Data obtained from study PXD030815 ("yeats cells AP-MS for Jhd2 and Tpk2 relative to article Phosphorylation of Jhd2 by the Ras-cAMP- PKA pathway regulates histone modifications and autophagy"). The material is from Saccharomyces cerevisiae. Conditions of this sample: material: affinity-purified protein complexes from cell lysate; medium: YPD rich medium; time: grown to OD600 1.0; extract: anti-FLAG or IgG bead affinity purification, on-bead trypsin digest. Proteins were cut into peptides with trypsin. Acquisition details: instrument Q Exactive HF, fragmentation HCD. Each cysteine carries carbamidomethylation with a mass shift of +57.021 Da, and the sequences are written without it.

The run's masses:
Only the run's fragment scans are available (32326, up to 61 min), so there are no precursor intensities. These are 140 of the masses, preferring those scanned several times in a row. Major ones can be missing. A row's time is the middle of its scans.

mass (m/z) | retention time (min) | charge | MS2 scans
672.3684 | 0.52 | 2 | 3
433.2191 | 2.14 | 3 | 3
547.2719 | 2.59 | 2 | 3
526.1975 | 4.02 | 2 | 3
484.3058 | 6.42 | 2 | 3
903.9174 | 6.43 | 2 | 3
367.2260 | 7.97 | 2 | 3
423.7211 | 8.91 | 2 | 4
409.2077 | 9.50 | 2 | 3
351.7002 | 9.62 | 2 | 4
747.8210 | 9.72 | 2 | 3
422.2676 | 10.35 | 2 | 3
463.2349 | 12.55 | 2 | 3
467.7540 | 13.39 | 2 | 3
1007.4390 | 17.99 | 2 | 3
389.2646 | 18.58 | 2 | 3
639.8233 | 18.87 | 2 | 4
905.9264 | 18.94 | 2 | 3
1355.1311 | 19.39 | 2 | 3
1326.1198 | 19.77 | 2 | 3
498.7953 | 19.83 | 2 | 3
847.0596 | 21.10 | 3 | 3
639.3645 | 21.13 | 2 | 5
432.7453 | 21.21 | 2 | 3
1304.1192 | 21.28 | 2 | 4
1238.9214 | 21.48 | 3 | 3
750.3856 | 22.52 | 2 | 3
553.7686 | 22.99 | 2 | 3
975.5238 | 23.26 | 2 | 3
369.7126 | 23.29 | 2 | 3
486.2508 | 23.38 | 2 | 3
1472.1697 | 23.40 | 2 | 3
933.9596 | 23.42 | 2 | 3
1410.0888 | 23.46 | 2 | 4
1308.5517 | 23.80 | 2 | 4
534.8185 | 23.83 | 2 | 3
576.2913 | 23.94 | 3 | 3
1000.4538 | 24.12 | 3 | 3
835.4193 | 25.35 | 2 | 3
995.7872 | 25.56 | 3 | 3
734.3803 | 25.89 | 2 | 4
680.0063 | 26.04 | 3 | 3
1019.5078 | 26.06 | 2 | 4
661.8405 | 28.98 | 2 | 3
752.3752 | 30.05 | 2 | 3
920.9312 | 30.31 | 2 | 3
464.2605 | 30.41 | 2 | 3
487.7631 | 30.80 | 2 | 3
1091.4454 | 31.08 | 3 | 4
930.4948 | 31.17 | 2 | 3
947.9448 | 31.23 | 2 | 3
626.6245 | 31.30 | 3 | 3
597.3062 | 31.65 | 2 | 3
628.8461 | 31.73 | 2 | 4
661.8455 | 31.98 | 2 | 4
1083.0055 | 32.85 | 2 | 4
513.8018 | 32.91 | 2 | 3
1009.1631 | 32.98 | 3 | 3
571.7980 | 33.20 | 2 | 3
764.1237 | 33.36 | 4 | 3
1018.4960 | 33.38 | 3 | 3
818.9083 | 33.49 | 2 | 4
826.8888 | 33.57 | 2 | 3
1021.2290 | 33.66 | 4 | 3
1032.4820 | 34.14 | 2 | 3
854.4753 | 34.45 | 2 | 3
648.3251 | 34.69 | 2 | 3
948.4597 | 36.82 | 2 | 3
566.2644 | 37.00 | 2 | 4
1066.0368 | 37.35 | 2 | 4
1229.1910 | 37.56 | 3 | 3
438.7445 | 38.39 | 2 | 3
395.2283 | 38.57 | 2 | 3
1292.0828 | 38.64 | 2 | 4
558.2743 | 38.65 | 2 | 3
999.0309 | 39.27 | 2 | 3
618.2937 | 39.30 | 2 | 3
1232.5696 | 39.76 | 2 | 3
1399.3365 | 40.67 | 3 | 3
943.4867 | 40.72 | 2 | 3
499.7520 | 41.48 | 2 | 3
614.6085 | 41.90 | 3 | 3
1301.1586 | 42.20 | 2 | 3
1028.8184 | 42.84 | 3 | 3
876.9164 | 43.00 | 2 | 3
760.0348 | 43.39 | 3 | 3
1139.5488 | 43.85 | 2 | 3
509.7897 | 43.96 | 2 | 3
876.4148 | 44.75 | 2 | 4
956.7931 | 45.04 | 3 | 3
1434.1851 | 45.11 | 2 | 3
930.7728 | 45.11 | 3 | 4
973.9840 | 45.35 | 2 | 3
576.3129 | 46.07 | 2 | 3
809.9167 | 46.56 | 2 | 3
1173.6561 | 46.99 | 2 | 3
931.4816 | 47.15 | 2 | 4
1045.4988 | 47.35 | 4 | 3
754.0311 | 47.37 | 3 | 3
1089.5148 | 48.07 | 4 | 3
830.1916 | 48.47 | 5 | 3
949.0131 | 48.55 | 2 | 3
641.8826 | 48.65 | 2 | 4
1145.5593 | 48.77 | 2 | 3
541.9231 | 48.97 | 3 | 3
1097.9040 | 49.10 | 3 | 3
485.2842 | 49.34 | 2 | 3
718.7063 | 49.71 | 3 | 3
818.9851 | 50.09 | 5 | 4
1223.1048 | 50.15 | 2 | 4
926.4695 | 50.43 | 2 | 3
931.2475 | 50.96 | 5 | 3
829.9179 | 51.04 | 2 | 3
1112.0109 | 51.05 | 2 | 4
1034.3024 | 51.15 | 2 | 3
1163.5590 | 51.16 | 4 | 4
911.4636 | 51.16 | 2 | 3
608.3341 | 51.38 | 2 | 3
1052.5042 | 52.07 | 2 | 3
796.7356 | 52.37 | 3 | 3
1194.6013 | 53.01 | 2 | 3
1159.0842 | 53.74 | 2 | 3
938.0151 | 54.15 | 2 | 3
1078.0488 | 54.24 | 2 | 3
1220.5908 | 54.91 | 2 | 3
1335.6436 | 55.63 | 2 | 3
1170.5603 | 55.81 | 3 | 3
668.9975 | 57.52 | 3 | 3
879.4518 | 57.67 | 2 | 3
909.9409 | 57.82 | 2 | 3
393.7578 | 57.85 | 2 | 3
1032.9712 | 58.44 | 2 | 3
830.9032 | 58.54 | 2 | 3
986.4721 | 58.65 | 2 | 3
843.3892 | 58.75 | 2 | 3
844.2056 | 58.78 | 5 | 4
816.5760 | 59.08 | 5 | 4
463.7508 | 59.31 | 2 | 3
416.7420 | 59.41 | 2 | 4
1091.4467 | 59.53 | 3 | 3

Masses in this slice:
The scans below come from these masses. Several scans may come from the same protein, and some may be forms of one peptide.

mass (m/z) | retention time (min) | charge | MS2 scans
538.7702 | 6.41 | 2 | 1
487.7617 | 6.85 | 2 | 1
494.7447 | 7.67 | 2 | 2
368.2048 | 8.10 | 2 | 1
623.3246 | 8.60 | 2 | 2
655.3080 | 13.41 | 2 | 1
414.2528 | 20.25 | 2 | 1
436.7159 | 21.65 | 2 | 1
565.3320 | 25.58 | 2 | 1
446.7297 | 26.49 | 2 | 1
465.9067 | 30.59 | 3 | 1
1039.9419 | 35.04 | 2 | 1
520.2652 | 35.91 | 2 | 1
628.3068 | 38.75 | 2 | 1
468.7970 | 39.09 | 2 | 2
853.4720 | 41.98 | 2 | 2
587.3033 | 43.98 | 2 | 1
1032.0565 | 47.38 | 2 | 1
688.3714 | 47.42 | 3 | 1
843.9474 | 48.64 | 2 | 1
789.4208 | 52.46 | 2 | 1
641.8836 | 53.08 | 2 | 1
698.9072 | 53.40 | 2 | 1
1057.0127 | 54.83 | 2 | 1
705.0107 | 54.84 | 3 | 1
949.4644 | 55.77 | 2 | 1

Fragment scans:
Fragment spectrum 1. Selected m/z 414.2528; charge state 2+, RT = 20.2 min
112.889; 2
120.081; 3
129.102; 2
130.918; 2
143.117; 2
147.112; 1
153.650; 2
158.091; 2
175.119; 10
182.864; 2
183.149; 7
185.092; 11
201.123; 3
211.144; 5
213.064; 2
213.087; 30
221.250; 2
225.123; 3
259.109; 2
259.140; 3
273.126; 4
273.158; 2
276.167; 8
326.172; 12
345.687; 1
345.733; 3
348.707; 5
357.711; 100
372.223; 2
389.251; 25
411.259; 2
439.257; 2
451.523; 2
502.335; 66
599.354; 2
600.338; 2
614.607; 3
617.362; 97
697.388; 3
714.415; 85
Peak annotations: 175.119 = y1 +R, 276.167 = y2 +T, 389.251 = y3 +L, 502.335 = y4 +I, 617.362 = y5 +D, 714.415 = y6 +P, 357.711 = y6(2+), 211.144 = b2 +IP, 326.172 = b3 +D, 439.257 = b4 +I, 158.091 = y1-NH3, 259.140 = y2-NH3, 372.223 = y3-NH3, 599.354 = y5-H2O, 600.338 = y5-NH3, 697.388 = y6-NH3, 348.707 = y6-H2O(2+), 183.149 = a2, 411.259 = a4, 185.092 = int. PD-CO, 213.087 = int. PD
Putative peptide: IPDILTR, 99%

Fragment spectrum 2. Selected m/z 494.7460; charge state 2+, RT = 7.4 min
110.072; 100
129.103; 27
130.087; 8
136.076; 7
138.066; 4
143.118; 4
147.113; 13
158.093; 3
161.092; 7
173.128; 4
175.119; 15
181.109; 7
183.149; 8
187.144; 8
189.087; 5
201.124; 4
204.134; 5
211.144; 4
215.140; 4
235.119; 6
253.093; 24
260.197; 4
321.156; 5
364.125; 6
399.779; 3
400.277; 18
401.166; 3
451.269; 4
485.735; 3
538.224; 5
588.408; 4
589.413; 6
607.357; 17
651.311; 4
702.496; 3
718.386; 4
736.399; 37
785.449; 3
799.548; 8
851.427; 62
Peak annotations: 175.119 = y1 +R, 451.269 = y3 +IY, 607.357 = y5 +GV, 736.399 = y6 +E, 851.427 = y7 +D, 253.093 = b2 +HD, 538.224 = b5 +EGV, 651.311 = b6 +I, 158.093 = y1-NH3, 321.156 = y2-NH3, 718.386 = y6-H2O, 364.125 = b3-H2O, 401.166 = int. DEGV, 110.072 = imm(H), 136.076 = imm(Y)
Putative peptide: HDEGVIYR, 99%

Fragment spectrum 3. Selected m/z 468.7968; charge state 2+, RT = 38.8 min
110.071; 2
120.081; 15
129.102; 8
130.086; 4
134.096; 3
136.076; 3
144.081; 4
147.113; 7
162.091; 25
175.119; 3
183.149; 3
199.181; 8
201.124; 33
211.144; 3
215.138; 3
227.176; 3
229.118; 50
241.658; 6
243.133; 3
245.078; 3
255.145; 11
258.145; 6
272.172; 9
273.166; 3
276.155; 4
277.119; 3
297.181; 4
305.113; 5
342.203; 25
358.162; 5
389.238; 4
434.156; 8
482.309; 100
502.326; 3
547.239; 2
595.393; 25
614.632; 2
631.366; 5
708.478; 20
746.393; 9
Peak annotations: 175.119 = y1 +R, 272.172 = y2 +P, 482.309 = y4 +PI, 241.658 = y4(2+), 595.393 = y5 +I, 708.478 = y6 +L, 229.118 = b2 +DL, 342.203 = b3 +L, 255.145 = y2-NH3, 201.124 = a2, 183.149 = int. IP-CO, 199.181 = int. LL-CO, 211.144 = int. IP, 227.176 = int. LL
Putative peptide: DLLIPIPR, 99%

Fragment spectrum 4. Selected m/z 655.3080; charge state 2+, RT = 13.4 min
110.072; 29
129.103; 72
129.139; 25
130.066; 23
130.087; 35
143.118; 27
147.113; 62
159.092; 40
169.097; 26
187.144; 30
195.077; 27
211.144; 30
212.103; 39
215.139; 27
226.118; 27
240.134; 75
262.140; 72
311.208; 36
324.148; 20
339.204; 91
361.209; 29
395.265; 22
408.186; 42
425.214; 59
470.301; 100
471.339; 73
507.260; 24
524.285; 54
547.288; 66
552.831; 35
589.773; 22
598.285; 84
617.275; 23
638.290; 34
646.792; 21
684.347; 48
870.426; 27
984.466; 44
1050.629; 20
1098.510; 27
Peak annotations: 147.113 = y1 +K, 262.140 = y2 +D, 361.209 = y3 +V, 547.288 = y4 +W, 684.347 = y5 +H, 870.426 = y6 +W, 984.466 = y7 +N, 1098.510 = y8 +N, 598.285 = y9(2+) +P, 212.103 = b2 +NP, 129.103 = y1-H2O, 130.087 = y1-NH3, 589.773 = y9-NH3(2+), 195.077 = b2-NH3, 646.792 = p-NH3(2+), 324.148 = int. WH, 110.072 = imm(H), 159.092 = imm(W)
Putative peptide: NPNNWHWVDK, 99%

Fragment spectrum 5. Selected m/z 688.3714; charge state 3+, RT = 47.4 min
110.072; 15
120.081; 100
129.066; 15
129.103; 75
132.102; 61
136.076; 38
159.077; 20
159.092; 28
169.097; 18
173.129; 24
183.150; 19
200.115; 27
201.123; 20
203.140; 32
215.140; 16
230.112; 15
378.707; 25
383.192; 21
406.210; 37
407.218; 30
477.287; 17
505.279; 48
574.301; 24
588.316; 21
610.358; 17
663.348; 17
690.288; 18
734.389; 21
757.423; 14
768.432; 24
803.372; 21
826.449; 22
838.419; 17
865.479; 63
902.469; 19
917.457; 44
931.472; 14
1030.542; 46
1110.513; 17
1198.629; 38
Peak annotations: 132.102 = y1 +L, 203.140 = y2 +A, 768.432 = y8, 865.479 = y9 +P, 610.358 = b6, 757.423 = b7 +F, 917.457 = b8 +C, 1030.542 = b9 +I, 1198.629 = b11 +PA, 230.112 = int. TGA, 383.192 = int. PEGV, 406.210 = int. PPPN, 505.279 = int. PPPNV, 574.301 = int. PAPPPN, 690.288 = int. PEGVFC, 120.081 = imm(F)
Putative peptide: VKPEGVFCIPAPPPNVTGAL, 90%

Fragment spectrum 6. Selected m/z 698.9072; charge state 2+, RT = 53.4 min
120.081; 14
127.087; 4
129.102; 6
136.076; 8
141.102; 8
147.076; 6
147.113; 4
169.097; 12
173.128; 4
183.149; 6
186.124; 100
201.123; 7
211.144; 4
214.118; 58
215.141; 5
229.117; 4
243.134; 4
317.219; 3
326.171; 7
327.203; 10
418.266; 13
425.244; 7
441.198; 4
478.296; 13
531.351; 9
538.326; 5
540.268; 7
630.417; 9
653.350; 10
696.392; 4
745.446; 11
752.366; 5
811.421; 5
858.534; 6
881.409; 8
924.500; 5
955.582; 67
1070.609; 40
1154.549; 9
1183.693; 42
Peak annotations: 147.113 = y1 +K, 317.219 = y3 +GI, 418.266 = y4 +T, 531.351 = y5 +I, 630.417 = y6 +V, 745.446 = y7 +D, 858.534 = y8 +L, 955.582 = y9 +P, 478.296 = y9(2+), 1070.609 = y10 +D, 1183.693 = y11 +I, 214.118 = b2 +NV, 327.203 = b3 +I, 129.102 = y1-H2O, 186.124 = a2, 183.149 = int. PL-CO, 201.123 = int. ID-CO, 211.144 = int. PL, 215.141 = int. IT, 229.117 = int. ID, 326.171 = int. IDP, 441.198 = int. DPLD, 538.326 = int. PLDVI
Putative peptide: NVIDPLDVITGIK, 99%

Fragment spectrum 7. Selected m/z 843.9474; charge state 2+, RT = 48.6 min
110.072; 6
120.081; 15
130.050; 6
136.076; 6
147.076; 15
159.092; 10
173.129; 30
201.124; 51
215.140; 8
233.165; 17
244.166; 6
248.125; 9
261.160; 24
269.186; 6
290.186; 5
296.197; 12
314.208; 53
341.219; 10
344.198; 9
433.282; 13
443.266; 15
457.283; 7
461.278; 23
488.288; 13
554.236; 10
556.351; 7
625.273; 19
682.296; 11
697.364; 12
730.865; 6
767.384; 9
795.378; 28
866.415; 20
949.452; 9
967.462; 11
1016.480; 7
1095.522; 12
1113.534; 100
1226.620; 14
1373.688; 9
Peak annotations: 147.076 = y1 +Q, 248.125 = y2 +T, 697.364 = y7, 1016.480 = y10 +GFD, 1113.534 = y11 +P, 1226.620 = y12 +L, 1373.688 = y13 +F, 201.124 = b2 +TV, 314.208 = b3 +L, 461.278 = b4 +F, 130.050 = y1-NH3, 1095.522 = y11-H2O, 296.197 = b3-H2O, 443.266 = b4-H2O, 556.351 = b5-H2O, 173.129 = a2, 433.282 = a4, 233.165 = int. LF-CO, 261.160 = int. LF, 554.236 = int. PGFDH, 625.273 = int. PGFDHA, 110.072 = imm(H), 120.081 = imm(F)
Putative peptide: TVLFLPGFDHAGIATQ, 99%

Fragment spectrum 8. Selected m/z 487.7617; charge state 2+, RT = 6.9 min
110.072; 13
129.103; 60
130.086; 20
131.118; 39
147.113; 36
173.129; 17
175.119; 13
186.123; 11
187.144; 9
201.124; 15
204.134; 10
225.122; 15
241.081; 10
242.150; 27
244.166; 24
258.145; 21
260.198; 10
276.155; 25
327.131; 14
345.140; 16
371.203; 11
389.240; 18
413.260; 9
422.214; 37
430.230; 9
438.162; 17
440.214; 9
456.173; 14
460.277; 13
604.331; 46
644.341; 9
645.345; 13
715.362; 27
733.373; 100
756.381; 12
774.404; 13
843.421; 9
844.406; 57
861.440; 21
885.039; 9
Peak annotations: 147.113 = y1 +K, 276.155 = y2 +E, 389.240 = y3 +I, 460.277 = y4 +A, 604.331 = y6 +GS, 733.373 = y7 +E, 861.440 = y8 +Q, 242.150 = b2 +IQ, 129.103 = y1-H2O, 130.086 = y1-NH3, 258.145 = y2-H2O, 715.362 = y7-H2O, 843.421 = y8-H2O, 844.406 = y8-NH3, 422.214 = y8-H2O(2+), 225.122 = b2-NH3, 345.140 = int. EGSA
Putative peptide: IQEGSAIEK, 99%

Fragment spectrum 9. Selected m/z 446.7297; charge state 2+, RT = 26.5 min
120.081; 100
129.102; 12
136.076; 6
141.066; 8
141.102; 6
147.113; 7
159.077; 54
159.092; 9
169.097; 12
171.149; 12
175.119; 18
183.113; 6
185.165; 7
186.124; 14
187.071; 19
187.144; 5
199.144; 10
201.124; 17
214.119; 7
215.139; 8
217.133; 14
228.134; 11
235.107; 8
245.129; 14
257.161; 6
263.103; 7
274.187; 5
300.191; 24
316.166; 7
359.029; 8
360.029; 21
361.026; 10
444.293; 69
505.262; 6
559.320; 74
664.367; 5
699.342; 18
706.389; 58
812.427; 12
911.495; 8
Peak annotations: 175.119 = y1 +R, 274.187 = y2 +V, 444.293 = y4 +GL, 559.320 = y5 +D, 706.389 = y6 +F, 187.071 = b2 +DA, 257.161 = y2-NH3, 159.077 = a2, 235.107 = int. FD-CO, 263.103 = int. FD, 120.081 = imm(F)
Putative peptide: DAFDGLVR, 99%

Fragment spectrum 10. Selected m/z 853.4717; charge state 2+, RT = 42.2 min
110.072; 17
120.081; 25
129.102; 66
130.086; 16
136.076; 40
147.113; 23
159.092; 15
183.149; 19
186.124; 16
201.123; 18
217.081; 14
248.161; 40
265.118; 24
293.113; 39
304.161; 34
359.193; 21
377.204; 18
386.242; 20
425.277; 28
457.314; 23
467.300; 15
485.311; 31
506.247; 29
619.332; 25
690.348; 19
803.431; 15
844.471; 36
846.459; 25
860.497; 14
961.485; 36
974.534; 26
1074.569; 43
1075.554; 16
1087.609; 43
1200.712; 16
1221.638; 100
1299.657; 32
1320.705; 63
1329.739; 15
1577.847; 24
Peak annotations: 147.113 = y1 +K, 248.161 = y2 +T, 377.204 = y3 +E, 506.247 = y4 +E, 619.332 = y5 +L, 846.459 = y7 +NI, 961.485 = y8 +D, 1074.569 = y9 +L, 1221.638 = y10 +F, 1320.705 = y11 +V, 1577.847 = y14 +GTV, 186.124 = b2 +KG, 386.242 = b4 +TV, 485.311 = b5 +V, 860.497 = b8 +FLD, 974.534 = b9 +N, 1087.609 = b10 +I, 1329.739 = b12 +LE, 129.102 = y1-H2O, 130.086 = y1-NH3, 359.193 = y3-H2O, 467.300 = b5-H2O, 457.314 = a5, 844.471 = p-H2O(2+), 201.123 = int. TV, 120.081 = imm(F)
Putative peptide: KGTVVFLDNILEETK, 99%

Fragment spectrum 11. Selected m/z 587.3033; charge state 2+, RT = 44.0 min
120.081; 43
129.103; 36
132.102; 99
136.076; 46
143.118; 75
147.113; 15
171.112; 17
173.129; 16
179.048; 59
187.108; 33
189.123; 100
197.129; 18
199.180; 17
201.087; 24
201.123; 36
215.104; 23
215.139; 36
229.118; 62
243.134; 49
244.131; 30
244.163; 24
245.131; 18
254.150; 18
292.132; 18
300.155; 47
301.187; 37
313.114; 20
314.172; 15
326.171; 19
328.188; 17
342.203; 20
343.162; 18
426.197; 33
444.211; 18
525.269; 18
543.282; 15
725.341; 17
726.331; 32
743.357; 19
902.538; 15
Peak annotations: 132.102 = y1 +L, 189.123 = y2 +G, 229.118 = b2 +LD, 343.162 = b3 +N, 444.211 = b4 +T, 543.282 = b5 +V, 743.357 = b7 +AE, 171.112 = y2-H2O, 300.155 = y3-H2O, 426.197 = b4-H2O, 525.269 = b5-H2O, 725.341 = b7-H2O, 726.331 = b7-NH3, 201.123 = a2, 201.087 = int. AE, 215.139 = int. EI-CO, 243.134 = int. EI, 314.172 = int. AEI
Putative peptide: LDNTVAEIEGL, 99%

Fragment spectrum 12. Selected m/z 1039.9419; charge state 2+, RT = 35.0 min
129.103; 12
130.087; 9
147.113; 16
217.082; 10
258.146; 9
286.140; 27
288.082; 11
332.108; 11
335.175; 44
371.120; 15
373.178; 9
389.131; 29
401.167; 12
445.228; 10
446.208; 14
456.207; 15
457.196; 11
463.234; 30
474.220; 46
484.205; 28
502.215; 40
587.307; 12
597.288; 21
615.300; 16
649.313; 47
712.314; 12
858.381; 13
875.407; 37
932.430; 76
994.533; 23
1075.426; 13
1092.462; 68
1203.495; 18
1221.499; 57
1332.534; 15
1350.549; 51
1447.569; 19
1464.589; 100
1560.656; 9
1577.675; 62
Peak annotations: 147.113 = y1 +K, 335.175 = y3 +GM, 463.234 = y4 +Q, 649.313 = y5 +W, 875.407 = y7 +PE, 932.430 = y8 +G, 1092.462 = y9 +C, 1221.499 = y10 +E, 1350.549 = y11 +E, 1464.589 = y12 +N, 1577.675 = y13 +L, 217.082 = b2 +TD, 332.108 = b3 +D, 389.131 = b4 +G, 502.215 = b5 +L, 615.300 = b6 +L, 858.381 = b8 +NE, 129.103 = y1-H2O, 130.087 = y1-NH3, 446.208 = y4-NH3, 1075.426 = y9-NH3, 1203.495 = y10-H2O, 1332.534 = y11-H2O, 1447.569 = y12-NH3, 1560.656 = y13-NH3, 371.120 = b4-H2O, 484.205 = b5-H2O, 597.288 = b6-H2O, 712.314 = b7-NH3, 474.220 = a5, 587.307 = a6, 286.140 = int. DGL, 288.082 = int. DDG, 401.167 = int. DDGL
Putative peptide: TDDGLLNEECGPEWQGMK, 99%

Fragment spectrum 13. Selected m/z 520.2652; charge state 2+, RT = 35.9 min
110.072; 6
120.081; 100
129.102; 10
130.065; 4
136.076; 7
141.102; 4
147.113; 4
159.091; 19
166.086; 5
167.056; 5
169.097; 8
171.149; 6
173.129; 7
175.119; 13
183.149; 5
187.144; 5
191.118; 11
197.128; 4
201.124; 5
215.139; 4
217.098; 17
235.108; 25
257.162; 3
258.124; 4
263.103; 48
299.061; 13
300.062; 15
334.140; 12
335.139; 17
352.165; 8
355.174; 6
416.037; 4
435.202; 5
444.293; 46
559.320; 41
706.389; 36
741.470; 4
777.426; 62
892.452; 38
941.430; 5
Against scan 9, the neutral mass is about 147.07 Da heavier. Recurring here: that scan's y1, y4, y5 and y6. Shifted by that mass: scan 9's b2 to 334.140 (b3 here).
Peak annotations: 175.119 = y1 +R, 444.293 = y4 +GLV, 559.320 = y5 +D, 706.389 = y6 +F, 777.426 = y7 +A, 892.452 = y8 +D, 263.103 = b2 +FD, 334.140 = b3 +A, 257.162 = y2-NH3, 235.108 = a2, 120.081 = imm(F)
Putative peptide: FDAFDGLVR, 99%

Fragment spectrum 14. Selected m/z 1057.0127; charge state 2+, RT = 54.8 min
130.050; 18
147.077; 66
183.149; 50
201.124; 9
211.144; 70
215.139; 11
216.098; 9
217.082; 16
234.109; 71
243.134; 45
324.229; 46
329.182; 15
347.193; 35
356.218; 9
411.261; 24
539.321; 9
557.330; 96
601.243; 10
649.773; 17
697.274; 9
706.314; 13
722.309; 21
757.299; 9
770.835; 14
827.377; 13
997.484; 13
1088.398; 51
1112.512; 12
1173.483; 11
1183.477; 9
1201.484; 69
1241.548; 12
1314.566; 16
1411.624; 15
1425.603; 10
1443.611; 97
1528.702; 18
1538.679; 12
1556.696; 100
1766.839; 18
Peak annotations: 147.077 = y1 +Q, 234.109 = y2 +S, 347.193 = y3 +L, 557.330 = y5 +PI, 243.134 = b2 +LE, 356.218 = b3 +I, 997.484 = b8, 1112.512 = b9 +D, 1241.548 = b10 +E, 1443.611 = b12 +SD, 722.309 = b12(2+), 1556.696 = b13 +I, 827.377 = b14(2+) +P, 1766.839 = b15 +I, 130.050 = y1-NH3, 216.098 = y2-H2O, 217.082 = y2-NH3, 329.182 = y3-H2O, 539.321 = y5-H2O, 1425.603 = b12-H2O, 1538.679 = b13-H2O, 215.139 = a2, 1528.702 = a13, 183.149 = int. IP-CO, 201.124 = int. LS, 211.144 = int. IP, 324.229 = int. IPI, 411.261 = int. PILS, 757.299 = int. PEFMHD
Putative peptide: LEIPEFMHDESDIPILSQ, 99%

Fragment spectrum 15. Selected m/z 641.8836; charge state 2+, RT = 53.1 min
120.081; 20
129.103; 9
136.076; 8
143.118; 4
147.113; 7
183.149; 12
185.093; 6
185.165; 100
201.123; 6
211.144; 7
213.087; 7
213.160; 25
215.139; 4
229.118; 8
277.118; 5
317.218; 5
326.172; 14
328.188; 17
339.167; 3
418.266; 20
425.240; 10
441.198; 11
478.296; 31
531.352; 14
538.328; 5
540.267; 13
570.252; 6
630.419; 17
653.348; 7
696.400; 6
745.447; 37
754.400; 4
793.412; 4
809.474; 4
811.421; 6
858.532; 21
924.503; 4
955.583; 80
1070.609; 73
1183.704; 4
Against scan 6, the neutral mass is about 114.05 Da lighter. The peaks in common include that scan's y5, y6, y7, y8, y9, y9(2+), y10 and y11. Shifted by that mass: scan 6's b3 to 213.160 (b2 here).
Peak annotations: 147.113 = y1 +K, 317.218 = y3 +GI, 418.266 = y4 +T, 531.352 = y5 +I, 630.419 = y6 +V, 745.447 = y7 +D, 858.532 = y8 +L, 955.583 = y9 +P, 478.296 = y9(2+), 1070.609 = y10 +D, 1183.704 = y11 +I, 213.160 = b2 +VI, 328.188 = b3 +D, 425.240 = b4 +P, 538.328 = b5 +L, 653.348 = b6 +D, 129.103 = y1-H2O, 185.165 = a2, 183.149 = int. PL-CO, 185.093 = int. DP-CO, 201.123 = int. ID-CO, 211.144 = int. PL, 213.087 = int. DP, 215.139 = int. IT, 229.118 = int. ID, 326.172 = int. IDP, 441.198 = int. DPLD
Putative peptide: VIDPLDVITGIK, 99%

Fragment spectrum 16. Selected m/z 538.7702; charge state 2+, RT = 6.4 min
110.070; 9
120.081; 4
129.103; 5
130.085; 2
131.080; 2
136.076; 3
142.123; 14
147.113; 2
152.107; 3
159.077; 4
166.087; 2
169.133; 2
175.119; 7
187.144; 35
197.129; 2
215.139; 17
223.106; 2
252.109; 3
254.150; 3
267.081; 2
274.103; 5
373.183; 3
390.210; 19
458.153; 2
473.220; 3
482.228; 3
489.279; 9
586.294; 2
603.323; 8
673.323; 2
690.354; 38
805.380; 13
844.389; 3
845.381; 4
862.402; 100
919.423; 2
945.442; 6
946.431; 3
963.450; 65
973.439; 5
Peak annotations: 175.119 = y1 +R, 390.210 = y3 +SQ, 489.279 = y4 +V, 603.323 = y5 +N, 690.354 = y6 +S, 805.380 = y7 +D, 862.402 = y8 +G, 963.450 = y9 +T, 482.228 = y9(2+), 215.139 = b2 +IT, 373.183 = y3-NH3, 586.294 = y5-NH3, 673.323 = y6-NH3, 844.389 = y8-H2O, 845.381 = y8-NH3, 945.442 = y9-H2O, 946.431 = y9-NH3, 473.220 = y9-H2O(2+), 197.129 = b2-H2O, 254.150 = b3-H2O, 187.144 = a2, 131.080 = int. TG-CO, 159.077 = int. TG, 274.103 = int. TGD
Putative peptide: ITGDSNVSQR, 99%

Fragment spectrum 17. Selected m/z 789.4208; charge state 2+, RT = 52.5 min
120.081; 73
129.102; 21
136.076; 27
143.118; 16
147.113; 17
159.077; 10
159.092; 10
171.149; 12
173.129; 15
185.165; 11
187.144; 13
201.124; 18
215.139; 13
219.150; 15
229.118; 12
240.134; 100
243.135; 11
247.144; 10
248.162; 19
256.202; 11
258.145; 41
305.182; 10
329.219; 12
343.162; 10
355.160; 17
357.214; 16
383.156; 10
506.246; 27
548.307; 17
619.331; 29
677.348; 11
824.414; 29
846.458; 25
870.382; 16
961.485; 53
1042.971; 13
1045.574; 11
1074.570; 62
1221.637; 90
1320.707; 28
Compared with scan 10, this peptide measures about 128.10 Da lighter. Shared peaks include that scan's y2, y4, y5, y7, y8, y9, y10 and y11. Shifted by that mass: scan 10's b4 to 258.145 (b3 here), b5 to 357.214 (b4 here).
Peak annotations: 147.113 = y1 +K, 248.162 = y2 +T, 506.246 = y4 +EE, 619.331 = y5 +L, 846.458 = y7 +NI, 961.485 = y8 +D, 1074.570 = y9 +L, 1221.637 = y10 +F, 1320.707 = y11 +V, 159.077 = b2 +GT, 258.145 = b3 +V, 357.214 = b4 +V, 129.102 = y1-H2O, 240.134 = b3-H2O, 329.219 = a4, 173.129 = int. TV-CO, 201.124 = int. TV, 215.139 = int. LE-CO, 219.150 = int. VF-CO, 229.118 = int. LD, 243.135 = int. LE, 247.144 = int. VF, 343.162 = int. LDN, 120.081 = imm(F)
Putative peptide: GTVVFLDNILEETK, 99%

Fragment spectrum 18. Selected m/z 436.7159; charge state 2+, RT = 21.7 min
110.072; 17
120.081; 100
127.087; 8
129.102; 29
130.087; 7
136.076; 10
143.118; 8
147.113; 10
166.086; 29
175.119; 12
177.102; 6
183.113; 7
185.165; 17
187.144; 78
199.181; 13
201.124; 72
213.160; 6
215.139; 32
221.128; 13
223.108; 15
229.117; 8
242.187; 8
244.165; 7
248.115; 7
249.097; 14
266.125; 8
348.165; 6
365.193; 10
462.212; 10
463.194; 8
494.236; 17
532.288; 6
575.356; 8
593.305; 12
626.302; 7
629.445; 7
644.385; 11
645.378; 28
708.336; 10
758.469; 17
Peak annotations: 166.086 = y1 +F, 229.117 = b2 +DL, 494.236 = b4 +QH, 593.305 = b5 +V, 201.124 = a2, 365.193 = int. QHV, 110.072 = imm(H), 120.081 = imm(F)
Putative peptide: DLQHVNF, 65%

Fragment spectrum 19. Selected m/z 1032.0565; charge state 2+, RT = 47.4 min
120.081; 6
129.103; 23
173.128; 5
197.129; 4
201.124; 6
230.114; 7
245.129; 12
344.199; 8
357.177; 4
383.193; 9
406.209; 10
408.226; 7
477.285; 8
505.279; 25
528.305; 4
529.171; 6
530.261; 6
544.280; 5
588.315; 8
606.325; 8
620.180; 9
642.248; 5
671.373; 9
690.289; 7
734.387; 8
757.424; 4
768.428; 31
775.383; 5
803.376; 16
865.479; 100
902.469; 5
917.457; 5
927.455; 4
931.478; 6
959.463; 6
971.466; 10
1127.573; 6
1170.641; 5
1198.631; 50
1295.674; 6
Same neutral mass as scan 5, in a different charge state and at about the same time. Recurring here: that scan's b7, b8, b11, y8 and y9.
Peak annotations: 671.373 = y7, 768.428 = y8 +P, 865.479 = y9 +P, 757.424 = b7, 917.457 = b8 +C, 1198.631 = b11 +IPA, 1295.674 = b12 +P, 902.469 = b17(2+), 1170.641 = a11, 173.128 = int. VT-CO, 201.124 = int. VT, 230.114 = int. TGA, 383.193 = int. PEGV, 406.209 = int. PPPN, 408.226 = int. PPNV, 505.279 = int. PPPNV, 530.261 = int. PEGVF, 606.325 = int. PPPNVT, 690.289 = int. PEGVFC, 120.081 = imm(F)
Putative peptide: VKPEGVFCIPAPPPNVTGAL, 90%

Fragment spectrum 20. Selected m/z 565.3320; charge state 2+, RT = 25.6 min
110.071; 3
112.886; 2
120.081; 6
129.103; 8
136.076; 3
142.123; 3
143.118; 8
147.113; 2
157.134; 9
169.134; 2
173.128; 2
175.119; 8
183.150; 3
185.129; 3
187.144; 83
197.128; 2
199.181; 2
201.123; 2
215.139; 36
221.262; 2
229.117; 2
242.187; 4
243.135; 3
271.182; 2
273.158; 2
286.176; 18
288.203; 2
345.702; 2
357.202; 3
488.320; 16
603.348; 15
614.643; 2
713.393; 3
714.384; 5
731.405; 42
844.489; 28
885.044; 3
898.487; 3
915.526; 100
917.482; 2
Peak annotations: 175.119 = y1 +R, 288.203 = y2 +I, 488.320 = y4 +SL, 603.348 = y5 +D, 731.405 = y6 +Q, 844.489 = y7 +I, 915.526 = y8 +A, 215.139 = b2 +TI, 286.176 = b3 +A, 713.393 = y6-H2O, 714.384 = y6-NH3, 357.202 = y6-H2O(2+), 197.128 = b2-H2O, 187.144 = a2, 157.134 = int. IA-CO, 173.128 = int. SL-CO, 185.129 = int. IA, 201.123 = int. SL
Putative peptide: TIAIQDSLIR, 99%

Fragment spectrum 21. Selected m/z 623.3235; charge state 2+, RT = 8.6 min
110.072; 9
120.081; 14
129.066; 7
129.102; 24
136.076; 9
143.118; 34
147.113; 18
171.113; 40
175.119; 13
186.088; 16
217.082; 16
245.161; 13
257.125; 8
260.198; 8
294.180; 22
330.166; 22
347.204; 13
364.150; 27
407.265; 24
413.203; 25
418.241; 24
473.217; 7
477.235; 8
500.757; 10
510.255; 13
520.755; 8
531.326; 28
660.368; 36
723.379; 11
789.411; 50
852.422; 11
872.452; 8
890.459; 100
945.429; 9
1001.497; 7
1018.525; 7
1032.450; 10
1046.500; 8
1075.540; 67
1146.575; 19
Peak annotations: 175.119 = y1 +R, 347.204 = y3 +TA, 418.241 = y4 +A, 531.326 = y5 +L, 660.368 = y6 +E, 789.411 = y7 +E, 890.459 = y8 +T, 1018.525 = y9 +Q, 1075.540 = y10 +G, 1146.575 = y11 +A, 171.113 = b2 +VA, 872.452 = y8-H2O, 1001.497 = y9-NH3, 500.757 = y9-H2O(2+), 143.118 = a2, 129.066 = int. AG, 186.088 = int. GQ, 257.125 = int. AGQ
Putative peptide: VAGQTEELATAR, 99%

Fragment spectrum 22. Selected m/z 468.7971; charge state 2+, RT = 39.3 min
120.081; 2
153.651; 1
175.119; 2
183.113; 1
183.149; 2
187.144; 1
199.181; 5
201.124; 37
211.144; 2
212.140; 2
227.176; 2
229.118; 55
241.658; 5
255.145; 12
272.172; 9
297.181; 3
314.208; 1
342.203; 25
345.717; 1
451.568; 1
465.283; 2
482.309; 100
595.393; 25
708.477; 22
The same precursor as scan 3. The peaks in common include that scan's b2, b3, y1, y2, y4, y4(2+), y5 and y6.
Peak annotations: 175.119 = y1 +R, 272.172 = y2 +P, 482.309 = y4 +PI, 241.658 = y4(2+), 595.393 = y5 +I, 708.477 = y6 +L, 229.118 = b2 +DL, 342.203 = b3 +L, 255.145 = y2-NH3, 465.283 = y4-NH3, 201.124 = a2, 314.208 = a3, 183.149 = int. IP-CO, 199.181 = int. LL-CO, 211.144 = int. IP, 227.176 = int. LL
Putative peptide: DLLIPIPR, 99%

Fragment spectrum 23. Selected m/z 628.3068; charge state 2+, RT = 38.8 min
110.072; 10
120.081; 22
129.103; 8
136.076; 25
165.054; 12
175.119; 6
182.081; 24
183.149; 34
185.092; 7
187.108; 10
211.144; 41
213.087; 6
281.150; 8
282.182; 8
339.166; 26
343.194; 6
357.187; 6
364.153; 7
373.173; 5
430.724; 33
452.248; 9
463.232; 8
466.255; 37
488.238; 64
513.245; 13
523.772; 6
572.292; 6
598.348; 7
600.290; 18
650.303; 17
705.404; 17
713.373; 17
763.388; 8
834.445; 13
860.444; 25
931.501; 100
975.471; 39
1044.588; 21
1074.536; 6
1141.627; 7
Peak annotations: 182.081 = y1 +Y, 281.150 = y2 +V, 213.087 = b2 +DP, 463.232 = b4 +IH, 600.290 = b5 +H, 713.373 = b6 +L, 357.187 = b6(2+), 860.444 = b7 +F, 430.724 = b7(2+), 975.471 = b8 +D, 488.238 = b8(2+), 1074.536 = b9 +V, 185.092 = a2, 572.292 = a5, 183.149 = int. PI-CO, 211.144 = int. PI, 513.245 = int. HLFD, 598.348 = int. PIHHL, 110.072 = imm(H), 120.081 = imm(F), 136.076 = imm(Y)
Putative peptide: DPIHHLFDVY, 99%

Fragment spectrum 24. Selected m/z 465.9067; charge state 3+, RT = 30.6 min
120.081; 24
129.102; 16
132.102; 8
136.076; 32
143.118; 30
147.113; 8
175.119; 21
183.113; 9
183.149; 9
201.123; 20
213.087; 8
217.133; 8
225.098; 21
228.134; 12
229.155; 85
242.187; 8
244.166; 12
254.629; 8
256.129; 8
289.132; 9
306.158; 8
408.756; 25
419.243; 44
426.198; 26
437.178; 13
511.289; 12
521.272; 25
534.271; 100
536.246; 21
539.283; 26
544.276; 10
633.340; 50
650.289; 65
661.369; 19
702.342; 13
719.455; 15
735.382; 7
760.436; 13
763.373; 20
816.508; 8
Peak annotations: 175.119 = y1 +R, 306.158 = y2 +M, 419.243 = y3 +L, 534.271 = y4 +D, 633.340 = y5 +V, 225.098 = b2 +SH, 437.178 = b4 +PD, 536.246 = b5 +V, 650.289 = b6 +N, 763.373 = b7 +I, 289.132 = y2-NH3, 735.382 = a7, 213.087 = int. PD, 228.134 = int. NI, 426.198 = int. PDVN, 539.283 = int. PDVNI
Putative peptide: SHPDVNIVDLMR, 99%

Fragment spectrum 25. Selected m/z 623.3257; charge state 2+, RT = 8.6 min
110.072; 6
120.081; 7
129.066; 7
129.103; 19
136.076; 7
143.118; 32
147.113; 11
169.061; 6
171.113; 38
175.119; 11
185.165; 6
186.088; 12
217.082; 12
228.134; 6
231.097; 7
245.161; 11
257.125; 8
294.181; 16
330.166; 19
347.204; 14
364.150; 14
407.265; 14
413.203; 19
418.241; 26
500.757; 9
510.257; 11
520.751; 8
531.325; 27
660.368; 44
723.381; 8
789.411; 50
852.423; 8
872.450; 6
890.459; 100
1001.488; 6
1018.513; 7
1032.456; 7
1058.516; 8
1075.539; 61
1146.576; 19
Same precursor as scan 21 and at about the same time. Shared peaks include scan 21's y4, y5, y6, y7, y8, y9, y10 and y11.
Peak annotations: 175.119 = y1 +R, 347.204 = y3 +TA, 418.241 = y4 +A, 531.325 = y5 +L, 660.368 = y6 +E, 789.411 = y7 +E, 890.459 = y8 +T, 1018.513 = y9 +Q, 1075.539 = y10 +G, 1146.576 = y11 +A, 171.113 = b2 +VA, 228.134 = b3 +G, 872.450 = y8-H2O, 1001.488 = y9-NH3, 500.757 = y9-H2O(2+), 1058.516 = y10-NH3, 143.118 = a2, 129.066 = int. AG, 186.088 = int. GQ, 231.097 = int. TE, 257.125 = int. AGQ
Putative peptide: VAGQTEELATAR, 99%

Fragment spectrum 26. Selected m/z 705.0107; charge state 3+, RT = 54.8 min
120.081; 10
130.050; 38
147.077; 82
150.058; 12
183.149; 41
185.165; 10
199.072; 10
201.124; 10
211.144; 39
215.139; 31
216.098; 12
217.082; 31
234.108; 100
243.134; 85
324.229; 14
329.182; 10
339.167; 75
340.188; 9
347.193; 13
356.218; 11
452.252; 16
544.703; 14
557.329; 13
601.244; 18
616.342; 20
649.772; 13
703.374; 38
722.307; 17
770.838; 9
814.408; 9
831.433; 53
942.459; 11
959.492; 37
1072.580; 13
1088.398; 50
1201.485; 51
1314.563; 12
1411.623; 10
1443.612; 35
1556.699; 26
The same neutral mass as scan 14, in a different charge state and at about the same time. Shared peaks include that scan's b3, b12, b12(2+), b13, y1, y2, y3 and y5.
Peak annotations: 147.077 = y1 +Q, 234.108 = y2 +S, 347.193 = y3 +L, 557.329 = y5 +PI, 243.134 = b2 +LE, 356.218 = b3 +I, 1443.612 = b12, 722.307 = b12(2+), 1556.699 = b13 +I, 130.050 = y1-NH3, 216.098 = y2-H2O, 217.082 = y2-NH3, 329.182 = y3-H2O, 215.139 = a2, 183.149 = int. IP-CO, 201.124 = int. LS, 211.144 = int. IP, 324.229 = int. IPI, 340.188 = int. EIP, 120.081 = imm(F)
Putative peptide: LEIPEFMHDESDIPILSQ, 90%

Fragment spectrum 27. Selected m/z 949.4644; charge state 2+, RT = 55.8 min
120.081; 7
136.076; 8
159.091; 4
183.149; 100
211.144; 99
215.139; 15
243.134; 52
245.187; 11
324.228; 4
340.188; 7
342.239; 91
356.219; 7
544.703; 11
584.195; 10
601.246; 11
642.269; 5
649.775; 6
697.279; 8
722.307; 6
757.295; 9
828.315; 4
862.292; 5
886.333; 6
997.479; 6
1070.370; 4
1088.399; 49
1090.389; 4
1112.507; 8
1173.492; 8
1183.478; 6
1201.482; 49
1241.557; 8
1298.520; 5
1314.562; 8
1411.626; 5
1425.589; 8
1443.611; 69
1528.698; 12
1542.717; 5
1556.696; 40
Compared with scan 26, the neutral mass is about 215.10 Da lighter. Shared peaks include scan 26's b2, b3, b12, b12(2+) and b13. Moved by the same mass: that scan's y5 to 342.239 (y3 here).
Peak annotations: 245.187 = y2 +IL, 342.239 = y3 +P, 1542.717 = y13, 243.134 = b2 +LE, 356.219 = b3 +I, 997.479 = b8, 1112.507 = b9 +D, 1241.557 = b10 +E, 1443.611 = b12 +SD, 722.307 = b12(2+), 1556.696 = b13 +I, 324.228 = y3-H2O, 1425.589 = b12-H2O, 215.139 = a2, 1528.698 = a13, 183.149 = int. IP-CO, 211.144 = int. IP, 340.188 = int. EIP, 642.269 = int. PEFMH, 757.295 = int. PEFMHD, 120.081 = imm(F)
Putative peptide: LEIPEFMHDESDIPIL, 99%

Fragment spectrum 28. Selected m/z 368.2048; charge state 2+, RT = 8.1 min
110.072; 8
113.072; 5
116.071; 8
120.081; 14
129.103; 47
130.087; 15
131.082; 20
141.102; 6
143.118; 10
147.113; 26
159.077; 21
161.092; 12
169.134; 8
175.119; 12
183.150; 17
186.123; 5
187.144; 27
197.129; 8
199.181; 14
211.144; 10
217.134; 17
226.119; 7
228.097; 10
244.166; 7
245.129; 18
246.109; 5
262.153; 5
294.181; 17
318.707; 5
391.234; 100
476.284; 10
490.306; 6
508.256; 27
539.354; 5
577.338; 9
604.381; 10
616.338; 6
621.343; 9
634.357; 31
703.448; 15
Peak annotations: 147.113 = y1 +K, 294.181 = y2 +F, 391.234 = y3 +P, 490.306 = y4 +V, 577.338 = y5 +S, 634.357 = y6 +G, 159.077 = b2 +TG, 246.109 = b3 +S, 129.103 = y1-H2O, 130.087 = y1-NH3, 228.097 = b3-H2O, 131.082 = a2, 169.134 = int. VP-CO, 197.129 = int. VP, 217.134 = int. PF-CO, 245.129 = int. PF, 120.081 = imm(F)
Putative peptide: TGSVPFK, 99%

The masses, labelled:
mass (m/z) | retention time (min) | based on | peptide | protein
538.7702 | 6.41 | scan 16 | ITGDSNVSQR | HCH1
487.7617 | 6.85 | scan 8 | IQEGSAIEK | VAS1
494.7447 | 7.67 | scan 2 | HDEGVIYR | VAS1
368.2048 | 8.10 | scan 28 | TGSVPFK | VAS1
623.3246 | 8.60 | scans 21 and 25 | VAGQTEELATAR | YDR341C
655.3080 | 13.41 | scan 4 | NPNNWHWVDK | HCH1 (or a close relative)
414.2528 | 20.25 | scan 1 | IPDILTR | YDR341C
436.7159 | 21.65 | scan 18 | DLQHVNF (uncertain) | YDR341C, if the peptide is right
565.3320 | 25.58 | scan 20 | TIAIQDSLIR | VAS1
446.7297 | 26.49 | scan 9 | DAFDGLVR | HCH1
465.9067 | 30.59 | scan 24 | SHPDVNIVDLMR | YDR341C
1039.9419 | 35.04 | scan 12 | TDDGLLNEECGPEWQGMK | VAS1
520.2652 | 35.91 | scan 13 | FDAFDGLVR | HCH1
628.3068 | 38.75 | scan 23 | DPIHHLFDVY | YDR341C
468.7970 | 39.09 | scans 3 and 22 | DLLIPIPR | YDR341C
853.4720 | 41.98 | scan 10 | KGTVVFLDNILEETK | YDR341C
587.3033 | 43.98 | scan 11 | LDNTVAEIEGL | VAS1
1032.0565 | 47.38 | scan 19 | VKPEGVFCIPAPPPNVTGAL | VAS1
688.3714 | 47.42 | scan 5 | VKPEGVFCIPAPPPNVTGAL | VAS1
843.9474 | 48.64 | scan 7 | TVLFLPGFDHAGIATQ | VAS1
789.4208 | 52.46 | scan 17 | GTVVFLDNILEETK | YDR341C
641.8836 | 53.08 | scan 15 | VIDPLDVITGIK | VAS1
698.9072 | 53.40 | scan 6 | NVIDPLDVITGIK | VAS1
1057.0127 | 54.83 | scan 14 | LEIPEFMHDESDIPILSQ | HCH1
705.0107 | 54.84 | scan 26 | LEIPEFMHDESDIPILSQ | HCH1
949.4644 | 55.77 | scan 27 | LEIPEFMHDESDIPIL | HCH1

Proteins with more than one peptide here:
- Scans 1, 3, 10, 17, 21, 22, 23, 24 and 25: 7 peptides of Arginine--tRNA ligase, cytoplasmic (YDR341C, Q05506). These scans cover residues 25-36, 68-75, 124-130, 215-224, 412-426 and 570-581 of its 607 residues. Scan 18 may belong here too.
- Scans 2, 5, 6, 7, 8, 11, 12, 15, 19, 20 and 28: 10 peptides of Valine--tRNA ligase, mitochondrial (VAS1, P07806). These scans cover residues 177-196, 203-212, 220-235, 309-316, 461-478, 682-688, 710-722, 874-882 and 1082-1092 of its 1104 residues.
- Scans 4, 9, 13, 14, 16, 26 and 27: 6 peptides of Hsp90 co-chaperone HCH1 (HCH1, P53834). These scans cover residues 5-14, 50-59, 98-115 and 117-125 of its 153 residues. 1 of the peptides could also come from a close relative.